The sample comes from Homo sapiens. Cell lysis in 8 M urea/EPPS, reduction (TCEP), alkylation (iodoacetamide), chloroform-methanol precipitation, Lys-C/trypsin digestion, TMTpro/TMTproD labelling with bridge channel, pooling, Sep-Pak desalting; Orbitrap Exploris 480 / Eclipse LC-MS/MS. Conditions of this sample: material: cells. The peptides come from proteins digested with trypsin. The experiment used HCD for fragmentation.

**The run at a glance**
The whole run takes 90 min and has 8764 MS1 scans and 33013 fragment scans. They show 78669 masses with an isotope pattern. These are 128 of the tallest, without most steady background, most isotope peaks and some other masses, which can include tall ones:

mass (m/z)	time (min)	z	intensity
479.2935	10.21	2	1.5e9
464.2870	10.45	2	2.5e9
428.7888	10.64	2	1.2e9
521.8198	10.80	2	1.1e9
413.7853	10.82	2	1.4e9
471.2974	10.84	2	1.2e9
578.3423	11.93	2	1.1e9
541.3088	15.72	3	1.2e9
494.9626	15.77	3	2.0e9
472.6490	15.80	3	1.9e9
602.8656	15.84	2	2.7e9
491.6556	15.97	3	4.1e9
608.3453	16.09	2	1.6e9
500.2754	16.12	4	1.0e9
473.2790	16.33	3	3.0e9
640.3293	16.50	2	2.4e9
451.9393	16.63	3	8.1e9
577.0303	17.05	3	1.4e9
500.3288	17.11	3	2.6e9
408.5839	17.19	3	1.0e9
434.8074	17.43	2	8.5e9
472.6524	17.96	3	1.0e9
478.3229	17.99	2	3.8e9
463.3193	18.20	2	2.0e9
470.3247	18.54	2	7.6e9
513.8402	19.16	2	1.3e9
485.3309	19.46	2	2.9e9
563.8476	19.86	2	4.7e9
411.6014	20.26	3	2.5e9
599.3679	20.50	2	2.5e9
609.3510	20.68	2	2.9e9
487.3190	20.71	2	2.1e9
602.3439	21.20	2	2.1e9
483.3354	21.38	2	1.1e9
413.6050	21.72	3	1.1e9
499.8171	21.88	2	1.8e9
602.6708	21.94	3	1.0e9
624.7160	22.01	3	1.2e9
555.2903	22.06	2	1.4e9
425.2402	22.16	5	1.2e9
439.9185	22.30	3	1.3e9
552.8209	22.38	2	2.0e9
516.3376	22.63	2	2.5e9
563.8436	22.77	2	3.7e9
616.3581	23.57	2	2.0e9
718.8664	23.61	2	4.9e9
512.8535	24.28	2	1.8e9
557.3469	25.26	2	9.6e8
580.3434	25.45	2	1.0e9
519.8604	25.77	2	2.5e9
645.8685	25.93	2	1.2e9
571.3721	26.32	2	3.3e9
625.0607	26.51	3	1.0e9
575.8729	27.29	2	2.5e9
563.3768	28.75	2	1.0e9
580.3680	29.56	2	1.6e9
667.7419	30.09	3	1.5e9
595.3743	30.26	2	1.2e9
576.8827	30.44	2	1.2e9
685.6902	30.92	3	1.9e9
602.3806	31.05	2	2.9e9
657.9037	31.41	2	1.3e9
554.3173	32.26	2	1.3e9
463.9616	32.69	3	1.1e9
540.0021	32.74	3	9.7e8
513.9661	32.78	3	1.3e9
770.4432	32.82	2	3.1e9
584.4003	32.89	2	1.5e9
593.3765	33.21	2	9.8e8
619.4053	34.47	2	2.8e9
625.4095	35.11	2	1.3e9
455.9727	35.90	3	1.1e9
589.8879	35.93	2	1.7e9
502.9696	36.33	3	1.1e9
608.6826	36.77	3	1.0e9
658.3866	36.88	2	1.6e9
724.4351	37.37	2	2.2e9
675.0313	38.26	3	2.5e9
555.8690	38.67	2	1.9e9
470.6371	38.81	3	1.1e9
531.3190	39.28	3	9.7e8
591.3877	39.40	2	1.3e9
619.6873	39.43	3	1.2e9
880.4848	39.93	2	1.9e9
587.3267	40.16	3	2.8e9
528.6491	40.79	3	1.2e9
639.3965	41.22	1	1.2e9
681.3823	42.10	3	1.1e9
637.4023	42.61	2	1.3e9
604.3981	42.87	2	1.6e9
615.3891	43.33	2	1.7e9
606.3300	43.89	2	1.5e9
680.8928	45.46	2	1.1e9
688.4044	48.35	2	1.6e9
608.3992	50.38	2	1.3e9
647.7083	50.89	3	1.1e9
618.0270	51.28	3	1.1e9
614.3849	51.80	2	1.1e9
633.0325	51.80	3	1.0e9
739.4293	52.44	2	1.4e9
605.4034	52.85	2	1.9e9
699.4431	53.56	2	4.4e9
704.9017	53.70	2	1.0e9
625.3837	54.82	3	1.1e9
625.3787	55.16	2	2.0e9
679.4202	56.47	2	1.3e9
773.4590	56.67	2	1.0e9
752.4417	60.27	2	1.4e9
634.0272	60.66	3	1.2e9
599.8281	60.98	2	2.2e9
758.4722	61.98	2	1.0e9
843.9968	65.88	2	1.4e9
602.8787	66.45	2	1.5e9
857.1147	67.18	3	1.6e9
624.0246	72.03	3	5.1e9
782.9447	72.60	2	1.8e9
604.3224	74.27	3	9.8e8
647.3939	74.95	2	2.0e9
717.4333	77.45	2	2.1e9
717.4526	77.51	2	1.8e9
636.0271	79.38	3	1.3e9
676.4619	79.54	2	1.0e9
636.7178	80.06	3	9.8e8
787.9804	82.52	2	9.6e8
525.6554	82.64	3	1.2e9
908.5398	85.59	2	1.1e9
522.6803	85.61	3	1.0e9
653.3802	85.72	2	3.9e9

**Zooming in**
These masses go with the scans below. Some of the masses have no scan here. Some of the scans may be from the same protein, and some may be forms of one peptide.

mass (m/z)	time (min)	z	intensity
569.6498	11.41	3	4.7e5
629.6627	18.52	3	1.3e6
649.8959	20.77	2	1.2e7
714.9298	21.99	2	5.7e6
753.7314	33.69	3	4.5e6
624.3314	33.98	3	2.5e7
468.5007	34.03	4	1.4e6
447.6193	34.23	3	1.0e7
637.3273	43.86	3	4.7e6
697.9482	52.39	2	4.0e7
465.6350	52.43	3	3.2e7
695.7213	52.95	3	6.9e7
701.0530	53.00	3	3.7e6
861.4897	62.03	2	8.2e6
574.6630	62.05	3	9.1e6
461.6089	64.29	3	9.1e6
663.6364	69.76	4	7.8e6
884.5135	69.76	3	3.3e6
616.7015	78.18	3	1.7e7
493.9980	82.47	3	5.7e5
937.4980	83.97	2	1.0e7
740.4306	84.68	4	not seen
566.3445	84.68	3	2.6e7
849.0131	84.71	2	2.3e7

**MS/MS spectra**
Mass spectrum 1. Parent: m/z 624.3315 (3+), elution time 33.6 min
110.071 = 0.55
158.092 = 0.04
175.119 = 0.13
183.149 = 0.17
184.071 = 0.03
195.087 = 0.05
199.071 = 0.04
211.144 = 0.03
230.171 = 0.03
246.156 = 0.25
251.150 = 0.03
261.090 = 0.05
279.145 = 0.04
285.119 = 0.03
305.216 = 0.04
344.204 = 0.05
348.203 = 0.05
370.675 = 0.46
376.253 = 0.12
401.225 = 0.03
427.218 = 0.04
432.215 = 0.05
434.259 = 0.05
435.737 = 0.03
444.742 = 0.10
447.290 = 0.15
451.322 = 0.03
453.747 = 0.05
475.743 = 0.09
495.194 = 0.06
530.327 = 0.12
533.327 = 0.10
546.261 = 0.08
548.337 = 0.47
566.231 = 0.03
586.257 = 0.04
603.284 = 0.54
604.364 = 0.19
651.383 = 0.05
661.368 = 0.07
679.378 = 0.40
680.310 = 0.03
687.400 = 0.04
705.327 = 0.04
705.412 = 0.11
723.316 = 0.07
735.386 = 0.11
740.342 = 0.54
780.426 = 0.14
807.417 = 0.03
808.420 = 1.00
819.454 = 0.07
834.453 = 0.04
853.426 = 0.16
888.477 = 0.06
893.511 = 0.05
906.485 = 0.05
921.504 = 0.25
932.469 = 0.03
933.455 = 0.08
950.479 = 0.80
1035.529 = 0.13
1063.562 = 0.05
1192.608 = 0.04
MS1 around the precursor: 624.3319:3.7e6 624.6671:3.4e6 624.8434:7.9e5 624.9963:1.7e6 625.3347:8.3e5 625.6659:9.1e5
Assignment: (tmtpro)-AATMEIPIHGNGEAR
ID confidence: very high, 99%
Protein: Arfaptin-2 (ARFIP2, P53365)
Labelled peaks:
- 110.071: imm(H)
- 158.092: y1-NH3
- 175.119: y1
- 183.149: internal IP-CO
- 195.087: internal HG
- 211.144: internal IP
- 246.156: y2
- 251.150: internal IH
- 261.090: internal ME
- 305.216: whole tag
- 348.203: internal PIH
- 370.675: y7²⁺
- 376.253: b1
- 427.218: y8²⁺
- 432.215: y4
- 447.290: b2
- 475.743: y9²⁺
- 530.327: b3-H2O
- 546.261: y5
- 548.337: b3
- 586.257: y6-NH3
- 603.284: y6
- 651.383: a4
- 661.368: b4-H2O
- 679.378: b4
- 723.316: y7-NH3
- 740.342: y7
- 780.426: a5
- 808.420: b5
- 853.426: y8
- 893.511: a6
- 921.504: b6
- 932.469: y9-H2O
- 933.455: y9-NH3
- 950.479: y9
- 1063.562: y10
- 1192.608: y11

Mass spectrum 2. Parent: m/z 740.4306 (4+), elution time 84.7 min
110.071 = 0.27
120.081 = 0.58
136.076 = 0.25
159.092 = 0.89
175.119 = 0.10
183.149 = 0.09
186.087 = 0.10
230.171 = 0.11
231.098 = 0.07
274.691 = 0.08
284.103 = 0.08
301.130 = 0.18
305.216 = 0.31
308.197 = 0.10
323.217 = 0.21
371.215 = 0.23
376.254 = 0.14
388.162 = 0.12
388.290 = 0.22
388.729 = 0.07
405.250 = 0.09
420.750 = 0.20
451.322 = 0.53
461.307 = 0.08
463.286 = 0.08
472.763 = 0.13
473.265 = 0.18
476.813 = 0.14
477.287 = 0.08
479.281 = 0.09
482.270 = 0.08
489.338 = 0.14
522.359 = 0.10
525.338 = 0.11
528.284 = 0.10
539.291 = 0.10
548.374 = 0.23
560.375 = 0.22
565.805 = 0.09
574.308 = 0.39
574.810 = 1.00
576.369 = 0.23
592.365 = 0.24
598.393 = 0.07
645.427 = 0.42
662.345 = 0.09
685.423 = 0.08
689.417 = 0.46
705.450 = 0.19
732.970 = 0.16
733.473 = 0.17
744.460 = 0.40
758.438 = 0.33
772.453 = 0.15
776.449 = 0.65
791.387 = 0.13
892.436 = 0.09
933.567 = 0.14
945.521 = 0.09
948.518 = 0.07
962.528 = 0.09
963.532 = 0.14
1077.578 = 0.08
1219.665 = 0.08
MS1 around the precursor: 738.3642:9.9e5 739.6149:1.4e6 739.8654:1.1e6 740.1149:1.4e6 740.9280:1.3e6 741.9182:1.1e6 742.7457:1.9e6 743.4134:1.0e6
Assignment: (tmtpro)-ASLPAPPLPGVNSSSETPPPLPPK(tmtpro)
ID confidence: high, 90%
Protein: WAS/WASL-interacting protein family member 3 (WIPF3, A6NGB9)
Labelled peaks:
- 274.691: y2²⁺
- 305.216: whole tag
- 308.197: internal PPL
- 323.217: y3²⁺
- 376.254: b1
- 405.250: internal PPLP
- 451.322: y1
- 463.286: b2
- 476.813: y6²⁺
- 525.338: y7²⁺
- 548.374: y2
- 576.369: b3
- 645.427: y3
- 744.460: b5
- 945.521: y16-H2O²⁺

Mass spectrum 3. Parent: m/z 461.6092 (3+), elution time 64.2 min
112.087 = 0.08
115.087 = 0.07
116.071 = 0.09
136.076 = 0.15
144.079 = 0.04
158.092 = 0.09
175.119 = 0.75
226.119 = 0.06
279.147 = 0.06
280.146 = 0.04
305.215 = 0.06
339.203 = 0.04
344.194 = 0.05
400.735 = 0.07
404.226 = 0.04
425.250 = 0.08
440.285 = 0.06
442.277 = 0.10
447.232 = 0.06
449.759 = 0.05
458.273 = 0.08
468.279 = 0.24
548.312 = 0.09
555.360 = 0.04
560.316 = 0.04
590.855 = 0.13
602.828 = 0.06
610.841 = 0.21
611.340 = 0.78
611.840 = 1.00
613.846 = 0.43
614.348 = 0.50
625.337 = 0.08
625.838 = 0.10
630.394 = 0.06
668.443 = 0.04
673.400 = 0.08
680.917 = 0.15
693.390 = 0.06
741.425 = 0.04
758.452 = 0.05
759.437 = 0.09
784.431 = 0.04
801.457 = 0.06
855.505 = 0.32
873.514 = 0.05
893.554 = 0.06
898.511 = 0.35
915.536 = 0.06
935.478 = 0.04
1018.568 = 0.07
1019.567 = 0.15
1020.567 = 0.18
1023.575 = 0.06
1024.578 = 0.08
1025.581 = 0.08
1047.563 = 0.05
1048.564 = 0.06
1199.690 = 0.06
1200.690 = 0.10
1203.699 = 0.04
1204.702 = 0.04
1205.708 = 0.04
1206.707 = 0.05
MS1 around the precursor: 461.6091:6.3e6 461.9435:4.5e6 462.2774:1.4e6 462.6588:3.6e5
Assignment: not identified

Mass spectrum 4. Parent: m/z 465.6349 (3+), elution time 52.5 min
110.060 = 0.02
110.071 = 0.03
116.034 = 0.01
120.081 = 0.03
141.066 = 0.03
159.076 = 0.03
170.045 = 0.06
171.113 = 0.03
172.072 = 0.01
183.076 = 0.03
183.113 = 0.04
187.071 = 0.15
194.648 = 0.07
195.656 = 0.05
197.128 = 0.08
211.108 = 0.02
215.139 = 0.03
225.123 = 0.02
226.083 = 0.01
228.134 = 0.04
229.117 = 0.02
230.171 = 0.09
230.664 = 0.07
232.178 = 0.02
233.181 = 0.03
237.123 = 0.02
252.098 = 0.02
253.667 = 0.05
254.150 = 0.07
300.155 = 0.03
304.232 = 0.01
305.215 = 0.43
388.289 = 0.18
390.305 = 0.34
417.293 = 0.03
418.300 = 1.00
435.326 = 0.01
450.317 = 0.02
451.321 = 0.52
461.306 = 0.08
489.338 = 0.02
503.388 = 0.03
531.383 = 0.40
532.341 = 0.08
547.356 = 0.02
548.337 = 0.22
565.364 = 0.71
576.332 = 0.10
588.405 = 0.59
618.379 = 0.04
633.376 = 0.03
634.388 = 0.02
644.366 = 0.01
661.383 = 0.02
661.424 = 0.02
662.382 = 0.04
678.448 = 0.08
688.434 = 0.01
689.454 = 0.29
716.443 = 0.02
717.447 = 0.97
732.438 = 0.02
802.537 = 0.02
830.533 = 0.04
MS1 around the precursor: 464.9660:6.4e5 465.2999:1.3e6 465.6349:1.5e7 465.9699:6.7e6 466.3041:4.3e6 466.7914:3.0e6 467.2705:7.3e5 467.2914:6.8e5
Assignment: (tmtpro)-IIGELNK(tmtpro)
ID confidence: very high, 99%
Protein: GTP-binding protein 10 (GTPBP10, A4D1E9)
Labelled peaks:
- 159.076: internal GE-CO
- 171.113: internal IG
- 187.071: internal GE
- 228.134: internal LN
- 300.155: internal IGE
- 305.215: whole tag
- 390.305: a1
- 418.300: b1
- 451.321: y1
- 503.388: a2
- 531.383: b2
- 547.356: y2-H2O
- 548.337: y2-NH3
- 565.364: y2
- 588.405: b3
- 661.424: y3-NH3
- 678.448: y3
- 689.454: a4
- 717.447: b4
- 802.537: a5
- 830.533: b5

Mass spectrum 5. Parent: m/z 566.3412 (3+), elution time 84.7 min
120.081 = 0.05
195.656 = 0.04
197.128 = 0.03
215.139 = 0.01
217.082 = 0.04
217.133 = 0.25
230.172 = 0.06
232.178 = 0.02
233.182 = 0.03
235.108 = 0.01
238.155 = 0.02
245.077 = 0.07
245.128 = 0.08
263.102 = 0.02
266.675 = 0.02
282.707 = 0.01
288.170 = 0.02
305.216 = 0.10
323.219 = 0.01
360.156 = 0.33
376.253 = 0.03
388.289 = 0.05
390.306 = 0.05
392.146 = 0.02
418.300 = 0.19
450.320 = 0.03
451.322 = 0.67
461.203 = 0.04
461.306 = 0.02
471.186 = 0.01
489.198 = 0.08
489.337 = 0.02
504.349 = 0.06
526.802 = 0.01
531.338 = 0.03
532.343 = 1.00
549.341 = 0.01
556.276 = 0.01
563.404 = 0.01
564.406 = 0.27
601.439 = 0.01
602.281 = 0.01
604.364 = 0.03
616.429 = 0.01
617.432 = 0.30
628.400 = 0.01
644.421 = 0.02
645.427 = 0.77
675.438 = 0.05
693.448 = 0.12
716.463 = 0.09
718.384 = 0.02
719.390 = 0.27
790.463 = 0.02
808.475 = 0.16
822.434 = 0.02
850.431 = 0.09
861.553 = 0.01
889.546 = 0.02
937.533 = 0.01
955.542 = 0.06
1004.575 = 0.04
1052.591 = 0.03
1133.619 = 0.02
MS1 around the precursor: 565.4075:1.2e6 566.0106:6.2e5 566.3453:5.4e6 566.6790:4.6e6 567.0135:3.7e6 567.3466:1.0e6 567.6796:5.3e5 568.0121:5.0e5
Assignment: (tmtpro)-INIPFDELK(tmtpro)
ID confidence: very high, 99%
Protein: GDP-Man:Man(3)GlcNAc(2)-PP-Dol alpha-1,2-mannosyltransferase (ALG11, Q2TAA5)
Labelled peaks:
- 120.081: imm(F)
- 217.082: internal DE-CO
- 217.133: internal PF-CO
- 235.108: internal FD-CO
- 245.077: internal DE
- 245.128: internal PF
- 263.102: internal FD
- 282.707: y2²⁺
- 305.216: whole tag
- 360.156: internal PFD
- 390.306: a1
- 392.146: internal FDE
- 418.300: b1
- 451.322: y1
- 489.198: internal PFDE
- 504.349: a2
- 526.802: y6²⁺
- 532.343: b2
- 564.406: y2
- 602.281: internal PFDEL
- 617.432: a3
- 628.400: b3-NH3
- 645.427: b3
- 675.438: y3-H2O
- 693.448: y3
- 790.463: y4-H2O
- 808.475: y4
- 861.553: a5
- 889.546: b5
- 937.533: y5-H2O
- 955.542: y5
- 1004.575: b6
- 1052.591: y6
- 1133.619: b7

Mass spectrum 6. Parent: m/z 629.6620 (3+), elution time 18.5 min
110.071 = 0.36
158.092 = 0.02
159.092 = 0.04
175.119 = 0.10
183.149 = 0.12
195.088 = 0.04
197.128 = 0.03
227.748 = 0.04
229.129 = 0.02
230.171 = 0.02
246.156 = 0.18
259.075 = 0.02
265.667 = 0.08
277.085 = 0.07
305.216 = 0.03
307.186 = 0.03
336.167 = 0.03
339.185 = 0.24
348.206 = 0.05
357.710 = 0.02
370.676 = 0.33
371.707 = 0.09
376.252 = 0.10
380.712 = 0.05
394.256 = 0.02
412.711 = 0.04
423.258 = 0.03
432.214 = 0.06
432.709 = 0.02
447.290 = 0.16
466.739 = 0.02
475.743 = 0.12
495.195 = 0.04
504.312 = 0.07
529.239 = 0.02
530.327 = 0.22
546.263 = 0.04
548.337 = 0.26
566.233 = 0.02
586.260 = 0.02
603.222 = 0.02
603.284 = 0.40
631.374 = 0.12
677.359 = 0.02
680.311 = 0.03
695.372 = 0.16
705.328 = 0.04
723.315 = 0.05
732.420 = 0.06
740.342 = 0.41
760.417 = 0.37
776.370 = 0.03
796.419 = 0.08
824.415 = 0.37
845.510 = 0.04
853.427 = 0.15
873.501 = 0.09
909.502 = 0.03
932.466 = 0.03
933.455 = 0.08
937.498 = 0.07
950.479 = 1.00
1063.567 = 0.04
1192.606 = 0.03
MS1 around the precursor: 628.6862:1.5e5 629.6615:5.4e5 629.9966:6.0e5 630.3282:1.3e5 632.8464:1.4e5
Relative to scan 1, the neutral mass is about 15.99 Da heavier. Recurring here: scan 1's y6, y7, y7²⁺, y8, y9, y9²⁺, y10 and y11. Moved by the same mass: that scan's b4 to 695.372, b5 to 824.415, b6 to 937.498.
Assignment: (tmtpro)-AATM(ox)EIPIHGNGEAR
ID confidence: very high, 99%
Protein: Arfaptin-2 (ARFIP2, P53365)
Labelled peaks:
- 110.071: imm(H)
- 158.092: y1-NH3
- 175.119: y1
- 195.088: internal HG
- 229.129: y2-NH3
- 246.156: y2
- 259.075: internal M(ox)E-H2O
- 277.085: internal M(ox)E
- 305.216: whole tag
- 348.206: internal PIH
- 370.676: y7²⁺
- 376.252: b1
- 447.290: b2
- 466.739: y9-H2O²⁺
- 475.743: y9²⁺
- 529.239: y5-NH3
- 530.327: b3-H2O
- 546.263: y5
- 548.337: b3
- 586.260: y6-NH3
- 603.284: y6
- 631.374: b4-CH4SO
- 677.359: b4-H2O
- 695.372: b4
- 723.315: y7-NH3
- 740.342: y7
- 760.417: b5-CH4SO
- 796.419: a5
- 824.415: b5
- 853.427: y8
- 873.501: b6-CH4SO
- 909.502: a6
- 932.466: y9-H2O
- 933.455: y9-NH3
- 937.498: b6
- 950.479: y9
- 1063.567: y10
- 1192.606: y11

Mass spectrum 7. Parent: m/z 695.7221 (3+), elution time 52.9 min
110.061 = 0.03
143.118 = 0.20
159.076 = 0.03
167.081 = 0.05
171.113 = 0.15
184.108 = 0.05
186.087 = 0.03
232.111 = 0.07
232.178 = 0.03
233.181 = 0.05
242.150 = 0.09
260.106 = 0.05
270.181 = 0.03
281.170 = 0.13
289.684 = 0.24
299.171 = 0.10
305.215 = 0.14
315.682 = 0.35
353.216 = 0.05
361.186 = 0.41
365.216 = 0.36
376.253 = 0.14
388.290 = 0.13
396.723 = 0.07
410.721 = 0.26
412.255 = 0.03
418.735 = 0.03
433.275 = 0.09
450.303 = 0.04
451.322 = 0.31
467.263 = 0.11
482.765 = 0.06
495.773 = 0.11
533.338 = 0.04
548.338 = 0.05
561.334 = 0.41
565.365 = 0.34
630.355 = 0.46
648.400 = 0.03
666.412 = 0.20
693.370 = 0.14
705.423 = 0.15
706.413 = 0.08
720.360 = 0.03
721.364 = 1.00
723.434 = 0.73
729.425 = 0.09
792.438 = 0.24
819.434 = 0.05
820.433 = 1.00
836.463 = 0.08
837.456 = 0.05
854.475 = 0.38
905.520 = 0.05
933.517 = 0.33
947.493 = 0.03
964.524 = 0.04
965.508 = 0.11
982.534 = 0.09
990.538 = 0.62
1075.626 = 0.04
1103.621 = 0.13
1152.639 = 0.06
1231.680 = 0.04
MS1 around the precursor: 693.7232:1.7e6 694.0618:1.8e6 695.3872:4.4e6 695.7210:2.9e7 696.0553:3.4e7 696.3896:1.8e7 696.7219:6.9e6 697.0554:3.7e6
Assignment: (tmtpro)-AGQC(cam)VIGLQMGTNK(tmtpro)
ID confidence: very high, 99%
Protein: Calponin-2 (CNN2, Q99439)
Labelled peaks:
- 143.118: internal IG-CO
- 159.076: internal GT
- 171.113: internal IG
- 186.087: internal GQ
- 232.111: internal C(cam)V-CO
- 242.150: internal LQ
- 260.106: internal C(cam)V
- 270.181: internal VIG
- 299.171: internal GLQ
- 305.215: whole tag
- 353.216: y4-H2O²⁺
- 376.253: b1
- 412.255: internal IGLQ
- 418.735: y5-H2O²⁺
- 433.275: b2
- 451.322: y1
- 482.765: y6-H2O²⁺
- 533.338: a3
- 548.338: y2-NH3
- 561.334: b3
- 565.365: y2
- 648.400: y3-H2O
- 666.412: y3
- 693.370: a4
- 705.423: y4-H2O
- 706.413: y4-NH3
- 721.364: b4
- 723.434: y4
- 792.438: a5
- 820.433: b5
- 836.463: y5-H2O
- 837.456: y5-NH3
- 854.475: y5
- 905.520: a6
- 933.517: b6
- 964.524: y6-H2O
- 965.508: y6-NH3
- 982.534: y6
- 990.538: b7
- 1075.626: a8
- 1103.621: b8
- 1152.639: y8
- 1231.680: b9

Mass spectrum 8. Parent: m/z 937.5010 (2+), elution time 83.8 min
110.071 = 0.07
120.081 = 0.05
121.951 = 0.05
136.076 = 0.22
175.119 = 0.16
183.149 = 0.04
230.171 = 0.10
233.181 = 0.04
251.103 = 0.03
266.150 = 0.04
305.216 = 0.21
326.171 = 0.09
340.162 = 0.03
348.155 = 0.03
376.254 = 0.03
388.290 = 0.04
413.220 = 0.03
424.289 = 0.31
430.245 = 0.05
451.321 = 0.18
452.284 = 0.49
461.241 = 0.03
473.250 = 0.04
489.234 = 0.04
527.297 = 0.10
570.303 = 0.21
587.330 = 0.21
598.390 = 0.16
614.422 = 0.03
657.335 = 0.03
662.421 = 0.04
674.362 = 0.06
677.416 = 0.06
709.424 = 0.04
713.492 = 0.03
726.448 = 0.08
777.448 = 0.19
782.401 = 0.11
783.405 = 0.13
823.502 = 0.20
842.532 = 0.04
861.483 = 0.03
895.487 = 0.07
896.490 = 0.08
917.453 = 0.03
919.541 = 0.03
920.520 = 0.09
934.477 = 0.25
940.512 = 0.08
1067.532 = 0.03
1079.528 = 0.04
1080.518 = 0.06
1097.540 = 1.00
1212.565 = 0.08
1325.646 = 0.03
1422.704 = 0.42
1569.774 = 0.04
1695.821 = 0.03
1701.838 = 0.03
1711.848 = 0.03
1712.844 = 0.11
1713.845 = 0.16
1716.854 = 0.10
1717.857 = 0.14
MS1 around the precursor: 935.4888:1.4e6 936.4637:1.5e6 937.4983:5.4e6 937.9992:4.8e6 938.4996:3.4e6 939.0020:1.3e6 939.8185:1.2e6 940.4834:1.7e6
Assignment: (tmtpro)-FPIDYPYSPPAFR
ID confidence: high, 90%
Protein: Ubiquitin-conjugating enzyme E2 R1 (CDC34, P49427)
Labelled peaks:
- 120.081: imm(F)
- 136.076: imm(Y)
- 175.119: y1
- 251.103: internal YS
- 266.150: internal PPA
- 305.216: whole tag
- 326.171: internal PID
- 348.155: internal PYS
- 413.220: internal PPAF
- 424.289: a1
- 452.284: b1
- 473.250: y4-NH3
- 489.234: internal PIDY
- 570.303: y5-NH3
- 587.330: y5
- 657.335: y6-NH3
- 662.421: b3
- 674.362: y6
- 777.448: b4
- 917.453: y8-NH3
- 934.477: y8
- 940.512: b5
- 1079.528: y9-H2O
- 1080.518: y9-NH3
- 1097.540: y9
- 1212.565: y10
- 1325.646: y11
- 1422.704: y12

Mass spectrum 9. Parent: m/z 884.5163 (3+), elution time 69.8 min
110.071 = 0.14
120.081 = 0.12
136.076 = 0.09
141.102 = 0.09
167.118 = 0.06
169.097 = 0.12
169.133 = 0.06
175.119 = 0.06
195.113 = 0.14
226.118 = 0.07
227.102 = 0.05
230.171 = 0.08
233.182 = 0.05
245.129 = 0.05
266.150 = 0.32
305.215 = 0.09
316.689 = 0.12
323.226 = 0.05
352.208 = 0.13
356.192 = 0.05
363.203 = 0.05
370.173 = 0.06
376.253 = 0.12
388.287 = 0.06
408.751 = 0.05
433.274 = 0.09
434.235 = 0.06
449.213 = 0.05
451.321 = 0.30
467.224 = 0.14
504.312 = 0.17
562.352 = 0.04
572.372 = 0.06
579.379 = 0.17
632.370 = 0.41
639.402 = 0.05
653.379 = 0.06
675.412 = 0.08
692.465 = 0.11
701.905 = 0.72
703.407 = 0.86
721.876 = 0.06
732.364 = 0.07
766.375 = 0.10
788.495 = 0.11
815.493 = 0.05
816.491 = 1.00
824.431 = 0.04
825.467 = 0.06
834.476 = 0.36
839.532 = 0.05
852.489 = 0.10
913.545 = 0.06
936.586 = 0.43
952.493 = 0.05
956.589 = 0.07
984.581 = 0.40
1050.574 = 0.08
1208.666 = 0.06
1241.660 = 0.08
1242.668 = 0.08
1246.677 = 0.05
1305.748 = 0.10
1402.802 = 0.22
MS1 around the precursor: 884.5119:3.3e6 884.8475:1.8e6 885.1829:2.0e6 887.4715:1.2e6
Assignment: (tmtpro)-AGAQALPAPPAPPGSQPFLQK(tmtpro)
ID confidence: very high, 99%
Protein: WAS/WASL-interacting protein family member 3 (WIPF3, A6NGB9)
Labelled peaks:
- 120.081: imm(F)
- 141.102: internal PA-CO
- 167.118: internal PP-CO
- 169.097: internal PA
- 195.113: internal PP
- 226.118: internal QP
- 245.129: internal PF
- 266.150: internal PAP
- 305.215: whole tag
- 363.203: internal PAPP
- 370.173: internal PGSQ
- 376.253: b1
- 433.274: b2
- 451.321: y1
- 467.224: internal PPGSQ
- 504.312: b3
- 562.352: y2-NH3
- 579.379: y2
- 632.370: b4
- 653.379: y9²⁺
- 675.412: a5
- 692.465: y3
- 701.905: y10²⁺
- 703.407: b5
- 788.495: a6
- 816.491: b6
- 825.467: y13-H2O²⁺
- 834.476: y13²⁺
- 839.532: y4
- 913.545: b7
- 936.586: y5
- 956.589: a8
- 984.581: b8
- 1305.748: y9
- 1402.802: y10

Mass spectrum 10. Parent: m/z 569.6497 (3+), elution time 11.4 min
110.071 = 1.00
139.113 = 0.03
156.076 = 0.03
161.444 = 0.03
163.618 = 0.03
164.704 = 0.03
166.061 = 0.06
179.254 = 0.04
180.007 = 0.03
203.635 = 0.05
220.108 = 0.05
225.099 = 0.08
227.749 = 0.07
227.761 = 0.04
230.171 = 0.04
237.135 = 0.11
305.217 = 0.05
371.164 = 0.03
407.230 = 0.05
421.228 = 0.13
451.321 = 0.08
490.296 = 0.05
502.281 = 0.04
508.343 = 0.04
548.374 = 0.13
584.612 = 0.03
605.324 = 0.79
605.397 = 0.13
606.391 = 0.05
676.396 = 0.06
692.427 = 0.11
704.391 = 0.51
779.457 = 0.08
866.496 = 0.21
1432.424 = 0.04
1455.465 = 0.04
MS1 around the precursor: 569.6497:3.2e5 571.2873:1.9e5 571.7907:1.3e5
Assignment: (tmtpro)-ANDVHSSSGPK(tmtpro)
ID confidence: very high, 99%
Protein: Unconventional myosin-Vc (MYO5C, Q9NQX4)
Labelled peaks:
- 110.071: imm(H)
- 225.099: internal HS
- 237.135: internal VH
- 305.217: whole tag
- 421.228: b5²⁺
- 451.321: y1
- 490.296: b2
- 502.281: y7²⁺
- 548.374: y2
- 605.324: b3
- 605.397: y3
- 676.396: a4
- 692.427: y4
- 704.391: b4
- 779.457: y5
- 866.496: y6

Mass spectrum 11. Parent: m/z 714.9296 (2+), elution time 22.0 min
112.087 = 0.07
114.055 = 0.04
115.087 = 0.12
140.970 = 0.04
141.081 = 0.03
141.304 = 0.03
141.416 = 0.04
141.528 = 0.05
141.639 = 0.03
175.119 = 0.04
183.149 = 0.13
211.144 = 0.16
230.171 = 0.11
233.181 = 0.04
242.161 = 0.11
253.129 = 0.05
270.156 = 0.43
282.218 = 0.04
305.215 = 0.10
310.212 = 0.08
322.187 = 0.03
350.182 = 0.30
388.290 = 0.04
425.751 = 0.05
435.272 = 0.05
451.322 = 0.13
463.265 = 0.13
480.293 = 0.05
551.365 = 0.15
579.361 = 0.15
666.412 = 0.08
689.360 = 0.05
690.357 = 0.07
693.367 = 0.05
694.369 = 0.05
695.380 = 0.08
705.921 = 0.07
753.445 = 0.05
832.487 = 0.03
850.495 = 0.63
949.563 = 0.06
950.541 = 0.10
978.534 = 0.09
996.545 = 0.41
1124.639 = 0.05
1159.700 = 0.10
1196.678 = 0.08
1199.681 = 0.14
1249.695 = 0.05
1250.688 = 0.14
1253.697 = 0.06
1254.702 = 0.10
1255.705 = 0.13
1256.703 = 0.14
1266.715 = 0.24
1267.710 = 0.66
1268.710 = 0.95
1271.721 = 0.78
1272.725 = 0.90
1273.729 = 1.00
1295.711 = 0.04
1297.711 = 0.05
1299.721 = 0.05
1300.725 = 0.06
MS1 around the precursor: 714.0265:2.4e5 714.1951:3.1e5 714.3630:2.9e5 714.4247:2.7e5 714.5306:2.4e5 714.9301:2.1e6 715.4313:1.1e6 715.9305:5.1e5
Assignment: (ac)-ARPLVPSSQK(tmtpro)
ID confidence: very high, 99%
Protein: Ubiquitin-conjugating enzyme E2 R1 (CDC34, P49427)
Labelled peaks:
- 112.087: imm(R-NH3)
- 114.055: b1
- 242.161: a2
- 253.129: b2-NH3
- 270.156: b2
- 305.215: whole tag
- 310.212: internal PLV
- 350.182: b3-NH3
- 425.751: y5²⁺
- 451.322: y1
- 463.265: b4-NH3
- 480.293: b4
- 551.365: a5
- 579.361: b5
- 666.412: y3
- 705.921: precursor-H2O²⁺
- 753.445: y4
- 832.487: y5-H2O
- 949.563: y6
- 950.541: a9
- 978.534: b9
- 1159.700: y8

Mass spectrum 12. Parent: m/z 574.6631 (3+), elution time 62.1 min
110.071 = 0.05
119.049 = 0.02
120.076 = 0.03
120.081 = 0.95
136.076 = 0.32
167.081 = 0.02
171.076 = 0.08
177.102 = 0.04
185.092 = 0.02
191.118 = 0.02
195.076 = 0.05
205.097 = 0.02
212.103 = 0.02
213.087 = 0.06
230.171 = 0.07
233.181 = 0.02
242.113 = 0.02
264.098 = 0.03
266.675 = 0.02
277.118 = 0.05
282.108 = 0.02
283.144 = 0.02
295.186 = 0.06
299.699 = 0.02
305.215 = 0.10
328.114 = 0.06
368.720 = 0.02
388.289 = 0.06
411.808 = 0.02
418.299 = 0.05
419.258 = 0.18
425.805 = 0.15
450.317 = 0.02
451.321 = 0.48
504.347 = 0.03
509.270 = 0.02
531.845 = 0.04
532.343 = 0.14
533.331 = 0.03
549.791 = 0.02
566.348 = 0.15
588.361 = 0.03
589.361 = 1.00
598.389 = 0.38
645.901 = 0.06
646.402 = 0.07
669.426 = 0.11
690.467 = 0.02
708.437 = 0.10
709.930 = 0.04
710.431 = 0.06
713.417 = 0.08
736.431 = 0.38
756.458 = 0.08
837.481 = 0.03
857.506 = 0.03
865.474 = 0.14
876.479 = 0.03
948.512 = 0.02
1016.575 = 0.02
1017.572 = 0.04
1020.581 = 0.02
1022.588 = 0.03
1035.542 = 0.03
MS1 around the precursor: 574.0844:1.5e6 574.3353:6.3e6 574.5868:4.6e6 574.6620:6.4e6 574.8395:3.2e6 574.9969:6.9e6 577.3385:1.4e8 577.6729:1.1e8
Assignment: (tmtpro)-NLGFETSAFK(tmtpro)
ID confidence: very high, 99%
Protein: Phosphatidylinositol 4-kinase beta (PI4KB, Q9UBF8)
Labelled peaks:
- 120.081: imm(F)
- 177.102: internal GF-CO
- 205.097: internal GF
- 277.118: internal FE
- 299.699: y2²⁺
- 305.215: whole tag
- 419.258: b1
- 451.321: y1
- 504.347: a2
- 532.343: b2
- 589.361: b3
- 598.389: y2
- 669.426: y3
- 708.437: a4
- 736.431: b4
- 756.458: y4
- 837.481: a5
- 857.506: y5
- 865.474: b5
- 948.512: b6-H2O
- 1035.542: b7-H2O

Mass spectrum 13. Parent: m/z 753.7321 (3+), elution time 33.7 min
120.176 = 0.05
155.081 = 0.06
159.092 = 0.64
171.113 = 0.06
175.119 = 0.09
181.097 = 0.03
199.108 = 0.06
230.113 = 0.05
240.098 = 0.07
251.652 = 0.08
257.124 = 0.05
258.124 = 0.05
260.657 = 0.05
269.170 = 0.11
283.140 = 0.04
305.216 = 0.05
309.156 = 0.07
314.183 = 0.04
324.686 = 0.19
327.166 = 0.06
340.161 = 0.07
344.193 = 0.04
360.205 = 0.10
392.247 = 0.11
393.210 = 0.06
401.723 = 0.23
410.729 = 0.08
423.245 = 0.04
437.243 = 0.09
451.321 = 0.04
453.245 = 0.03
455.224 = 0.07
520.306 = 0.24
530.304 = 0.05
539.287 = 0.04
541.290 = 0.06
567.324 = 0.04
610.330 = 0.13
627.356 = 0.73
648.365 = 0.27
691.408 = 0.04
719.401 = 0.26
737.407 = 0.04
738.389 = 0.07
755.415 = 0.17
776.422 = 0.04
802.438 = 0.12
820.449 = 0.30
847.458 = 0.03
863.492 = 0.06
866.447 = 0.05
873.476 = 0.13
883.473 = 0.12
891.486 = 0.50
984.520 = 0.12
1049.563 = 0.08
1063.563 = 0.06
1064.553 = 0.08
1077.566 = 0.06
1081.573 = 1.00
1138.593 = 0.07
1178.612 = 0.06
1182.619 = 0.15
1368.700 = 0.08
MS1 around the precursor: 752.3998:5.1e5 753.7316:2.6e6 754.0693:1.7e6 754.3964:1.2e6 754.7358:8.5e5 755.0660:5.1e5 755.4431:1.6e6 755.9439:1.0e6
Assignment: (tmtpro)-SQQATAWTPTQQPGGQLR
ID confidence: very high, 99%
Protein: WAS/WASL-interacting protein family member 3 (WIPF3, A6NGB9)
Labelled peaks:
- 155.081: internal PG
- 159.092: imm(W)
- 171.113: internal TP-CO
- 175.119: y1
- 181.097: internal TP-H2O
- 199.108: internal TP
- 230.113: internal TQ
- 257.124: internal QQ
- 258.124: internal AW
- 283.140: internal QPG
- 305.216: whole tag
- 309.156: internal PTQ-H2O
- 314.183: y6²⁺
- 327.166: internal PTQ
- 340.161: internal QPGG
- 392.247: b1
- 453.245: internal PGGQL
- 455.224: internal PTQQ
- 520.306: b2
- 530.304: y5
- 541.290: y10²⁺
- 610.330: y6-NH3
- 627.356: y6
- 648.365: b3
- 691.408: a4
- 719.401: b4
- 738.389: y7-NH3
- 755.415: y7
- 802.438: b5-H2O
- 820.449: b5
- 863.492: a6
- 866.447: y8-NH3
- 873.476: b6-H2O
- 883.473: y8
- 891.486: b6
- 984.520: y9
- 1049.563: a7
- 1063.563: y10-H2O
- 1064.553: y10-NH3
- 1077.566: b7
- 1081.573: y10
- 1178.612: b8
- 1182.619: y11
- 1368.700: y12

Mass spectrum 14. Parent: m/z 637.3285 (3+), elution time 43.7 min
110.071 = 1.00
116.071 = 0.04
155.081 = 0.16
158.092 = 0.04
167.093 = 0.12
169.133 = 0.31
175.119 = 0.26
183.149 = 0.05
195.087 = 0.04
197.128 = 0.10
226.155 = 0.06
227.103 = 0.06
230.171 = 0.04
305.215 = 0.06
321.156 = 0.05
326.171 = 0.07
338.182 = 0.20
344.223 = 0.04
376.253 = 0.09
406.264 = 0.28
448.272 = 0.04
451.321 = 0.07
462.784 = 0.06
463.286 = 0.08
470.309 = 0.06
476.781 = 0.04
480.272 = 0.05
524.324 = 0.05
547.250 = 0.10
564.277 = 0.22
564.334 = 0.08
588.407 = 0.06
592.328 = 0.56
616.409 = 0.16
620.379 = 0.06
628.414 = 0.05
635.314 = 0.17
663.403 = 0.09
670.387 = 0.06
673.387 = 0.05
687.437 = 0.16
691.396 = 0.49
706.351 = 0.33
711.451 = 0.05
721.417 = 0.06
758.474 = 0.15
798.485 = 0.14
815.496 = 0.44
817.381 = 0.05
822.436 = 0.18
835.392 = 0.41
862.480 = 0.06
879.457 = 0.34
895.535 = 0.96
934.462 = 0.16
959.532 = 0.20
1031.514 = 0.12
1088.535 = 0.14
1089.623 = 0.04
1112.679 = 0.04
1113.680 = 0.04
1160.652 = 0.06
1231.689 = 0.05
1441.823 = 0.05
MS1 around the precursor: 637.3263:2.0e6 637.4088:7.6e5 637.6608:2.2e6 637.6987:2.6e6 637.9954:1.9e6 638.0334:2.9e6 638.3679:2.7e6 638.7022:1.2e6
Assignment: (tmtpro)-ASEVMGPVEAAPEYR
ID confidence: very high, 99%
Protein: U4/U6 small nuclear ribonucleoprotein Prp31 (PRPF31, Q8WWY3)
Labelled peaks:
- 155.081: internal GP
- 158.092: y1-NH3
- 169.133: internal PV-CO
- 175.119: y1
- 197.128: internal PV
- 227.103: internal PE
- 305.215: whole tag
- 321.156: y2-NH3
- 326.171: internal PVE
- 338.182: y2
- 376.253: b1
- 463.286: b2
- 547.250: y4-NH3
- 564.277: y4
- 564.334: a3
- 592.328: b3
- 635.314: y5
- 663.403: a4
- 673.387: b4-H2O
- 691.396: b4
- 706.351: y6
- 817.381: y7-H2O
- 822.436: b5
- 835.392: y7
- 879.457: b6
- 934.462: y8
- 1031.514: y9
- 1088.535: y10

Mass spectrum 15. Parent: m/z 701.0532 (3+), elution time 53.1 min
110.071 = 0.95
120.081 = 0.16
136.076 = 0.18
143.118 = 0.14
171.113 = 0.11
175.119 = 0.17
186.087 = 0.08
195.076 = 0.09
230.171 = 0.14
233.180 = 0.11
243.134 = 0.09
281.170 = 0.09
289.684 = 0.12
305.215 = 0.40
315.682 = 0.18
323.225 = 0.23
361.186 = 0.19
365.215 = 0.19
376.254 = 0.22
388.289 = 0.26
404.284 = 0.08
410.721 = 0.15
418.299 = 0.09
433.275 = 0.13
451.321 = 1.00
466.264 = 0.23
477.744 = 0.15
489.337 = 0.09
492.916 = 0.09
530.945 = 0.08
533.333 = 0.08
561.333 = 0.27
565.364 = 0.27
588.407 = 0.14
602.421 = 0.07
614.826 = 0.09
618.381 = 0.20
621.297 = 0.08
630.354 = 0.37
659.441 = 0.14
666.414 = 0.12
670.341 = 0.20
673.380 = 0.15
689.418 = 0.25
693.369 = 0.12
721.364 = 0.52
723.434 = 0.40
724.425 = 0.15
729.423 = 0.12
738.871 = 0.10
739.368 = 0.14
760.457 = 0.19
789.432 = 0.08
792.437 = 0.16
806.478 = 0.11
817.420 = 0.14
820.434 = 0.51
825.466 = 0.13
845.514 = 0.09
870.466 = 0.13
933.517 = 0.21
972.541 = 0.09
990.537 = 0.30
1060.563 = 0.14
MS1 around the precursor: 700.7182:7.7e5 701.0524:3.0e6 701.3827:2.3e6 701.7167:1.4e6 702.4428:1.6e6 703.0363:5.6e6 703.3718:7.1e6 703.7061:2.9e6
Relative to scan 7, this peptide measures about 15.99 Da heavier. The peaks in common include that scan's b4, b5, b6, b7, y1, y2, y3 and y4. Shifted by that mass: scan 7's y5 to 870.466.
Assignment: (tmtpro)-AGQC(cam)VIGLQM(ox)GTNK(tmtpro)
ID confidence: very high, 99%
Protein: Calponin-2 (CNN2, Q99439)
Labelled peaks:
- 305.215: whole tag
- 376.254: b1
- 433.275: b2
- 451.321: y1
- 533.333: a3
- 561.333: b3
- 565.364: y2
- 666.414: y3
- 693.369: a4
- 721.364: b4
- 723.434: y4
- 792.437: a5
- 820.434: b5
- 870.466: y5
- 933.517: b6
- 990.537: b7

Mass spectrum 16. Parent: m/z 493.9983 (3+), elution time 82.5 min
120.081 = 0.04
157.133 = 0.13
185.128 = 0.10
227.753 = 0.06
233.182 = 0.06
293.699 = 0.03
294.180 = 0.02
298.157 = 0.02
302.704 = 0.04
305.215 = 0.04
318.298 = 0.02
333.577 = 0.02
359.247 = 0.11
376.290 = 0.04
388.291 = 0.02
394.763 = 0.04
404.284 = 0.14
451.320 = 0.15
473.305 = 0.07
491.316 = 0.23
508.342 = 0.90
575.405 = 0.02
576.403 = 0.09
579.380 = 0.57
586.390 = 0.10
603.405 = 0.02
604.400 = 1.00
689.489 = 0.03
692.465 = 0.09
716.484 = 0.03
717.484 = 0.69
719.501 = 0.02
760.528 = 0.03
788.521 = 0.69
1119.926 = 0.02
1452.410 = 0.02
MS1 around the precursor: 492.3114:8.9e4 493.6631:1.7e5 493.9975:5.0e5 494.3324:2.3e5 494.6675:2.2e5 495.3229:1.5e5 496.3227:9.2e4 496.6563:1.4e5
Assignment: (tmtpro)-VSLLALAGK(tmtpro)
ID confidence: very high, 99%
Protein: Calponin-2 (CNN2, Q99439)
Labelled peaks:
- 157.133: internal LA-CO
- 185.128: internal LA
- 305.215: whole tag
- 376.290: a1
- 404.284: b1
- 451.320: y1
- 473.305: b2-H2O
- 491.316: b2
- 508.342: y2
- 576.403: a3
- 579.380: y3
- 586.390: b3-H2O
- 604.400: b3
- 689.489: a4
- 692.465: y4
- 717.484: b4
- 760.528: a5
- 788.521: b5

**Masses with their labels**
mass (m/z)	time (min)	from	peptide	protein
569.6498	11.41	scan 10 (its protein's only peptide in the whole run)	(tmtpro)-ANDVHSSSGPK(tmtpro)	MYO5C (rests on one peptide)
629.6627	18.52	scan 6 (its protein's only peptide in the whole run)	(tmtpro)-AATM(ox)EIPIHGNGEAR	ARFIP2 (rests on one peptide)
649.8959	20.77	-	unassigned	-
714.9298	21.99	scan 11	(ac)-ARPLVPSSQK(tmtpro)	CDC34
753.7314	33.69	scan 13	(tmtpro)-SQQATAWTPTQQPGGQLR	WIPF3
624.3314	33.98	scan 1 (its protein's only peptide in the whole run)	(tmtpro)-AATMEIPIHGNGEAR	ARFIP2 (rests on one peptide)
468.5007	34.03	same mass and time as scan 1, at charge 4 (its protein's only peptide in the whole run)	(tmtpro)-AATMEIPIHGNGEAR	ARFIP2 (rests on one peptide)
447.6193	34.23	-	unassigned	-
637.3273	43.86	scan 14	(tmtpro)-ASEVMGPVEAAPEYR	PRPF31
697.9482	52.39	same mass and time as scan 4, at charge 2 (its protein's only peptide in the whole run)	(tmtpro)-IIGELNK(tmtpro)	GTPBP10 (rests on one peptide)
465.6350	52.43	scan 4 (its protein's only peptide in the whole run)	(tmtpro)-IIGELNK(tmtpro)	GTPBP10 (rests on one peptide)
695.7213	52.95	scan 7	(tmtpro)-AGQC(cam)VIGLQMGTNK(tmtpro)	CNN2
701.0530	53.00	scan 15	(tmtpro)-AGQC(cam)VIGLQM(ox)GTNK(tmtpro)	CNN2
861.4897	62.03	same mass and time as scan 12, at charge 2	(tmtpro)-NLGFETSAFK(tmtpro)	PI4KB
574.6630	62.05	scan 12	(tmtpro)-NLGFETSAFK(tmtpro)	PI4KB
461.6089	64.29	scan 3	unassigned	-
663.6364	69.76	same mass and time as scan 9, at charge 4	(tmtpro)-AGAQALPAPPAPPGSQPFLQK(tmtpro)	WIPF3
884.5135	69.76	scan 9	(tmtpro)-AGAQALPAPPAPPGSQPFLQK(tmtpro)	WIPF3
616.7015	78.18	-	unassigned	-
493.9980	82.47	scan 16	(tmtpro)-VSLLALAGK(tmtpro)	CNN2
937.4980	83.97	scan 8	(tmtpro)-FPIDYPYSPPAFR	CDC34
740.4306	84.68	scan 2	(tmtpro)-ASLPAPPLPGVNSSSETPPPLPPK(tmtpro)	WIPF3
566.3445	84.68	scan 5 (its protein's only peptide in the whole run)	(tmtpro)-INIPFDELK(tmtpro)	ALG11 (rests on one peptide)
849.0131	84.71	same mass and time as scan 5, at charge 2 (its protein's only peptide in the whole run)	(tmtpro)-INIPFDELK(tmtpro)	ALG11 (rests on one peptide)

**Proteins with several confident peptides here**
- Scans 2, 9 and 13: 3 peptides of WAS/WASL-interacting protein family member 3 (WIPF3, A6NGB9). These scans cover residues 306-329, 340-360 and 392-409 of its 483 residues.
- Scans 7, 15 and 16: 2 peptides of Calponin-2 (CNN2, Q99439). These scans cover residues 122-130 and 161-174 of its 309 residues.
- Scans 8 and 11: 2 peptides of Ubiquitin-conjugating enzyme E2 R1 (CDC34, P49427). These scans cover residues 2-11 and 64-76 of its 236 residues.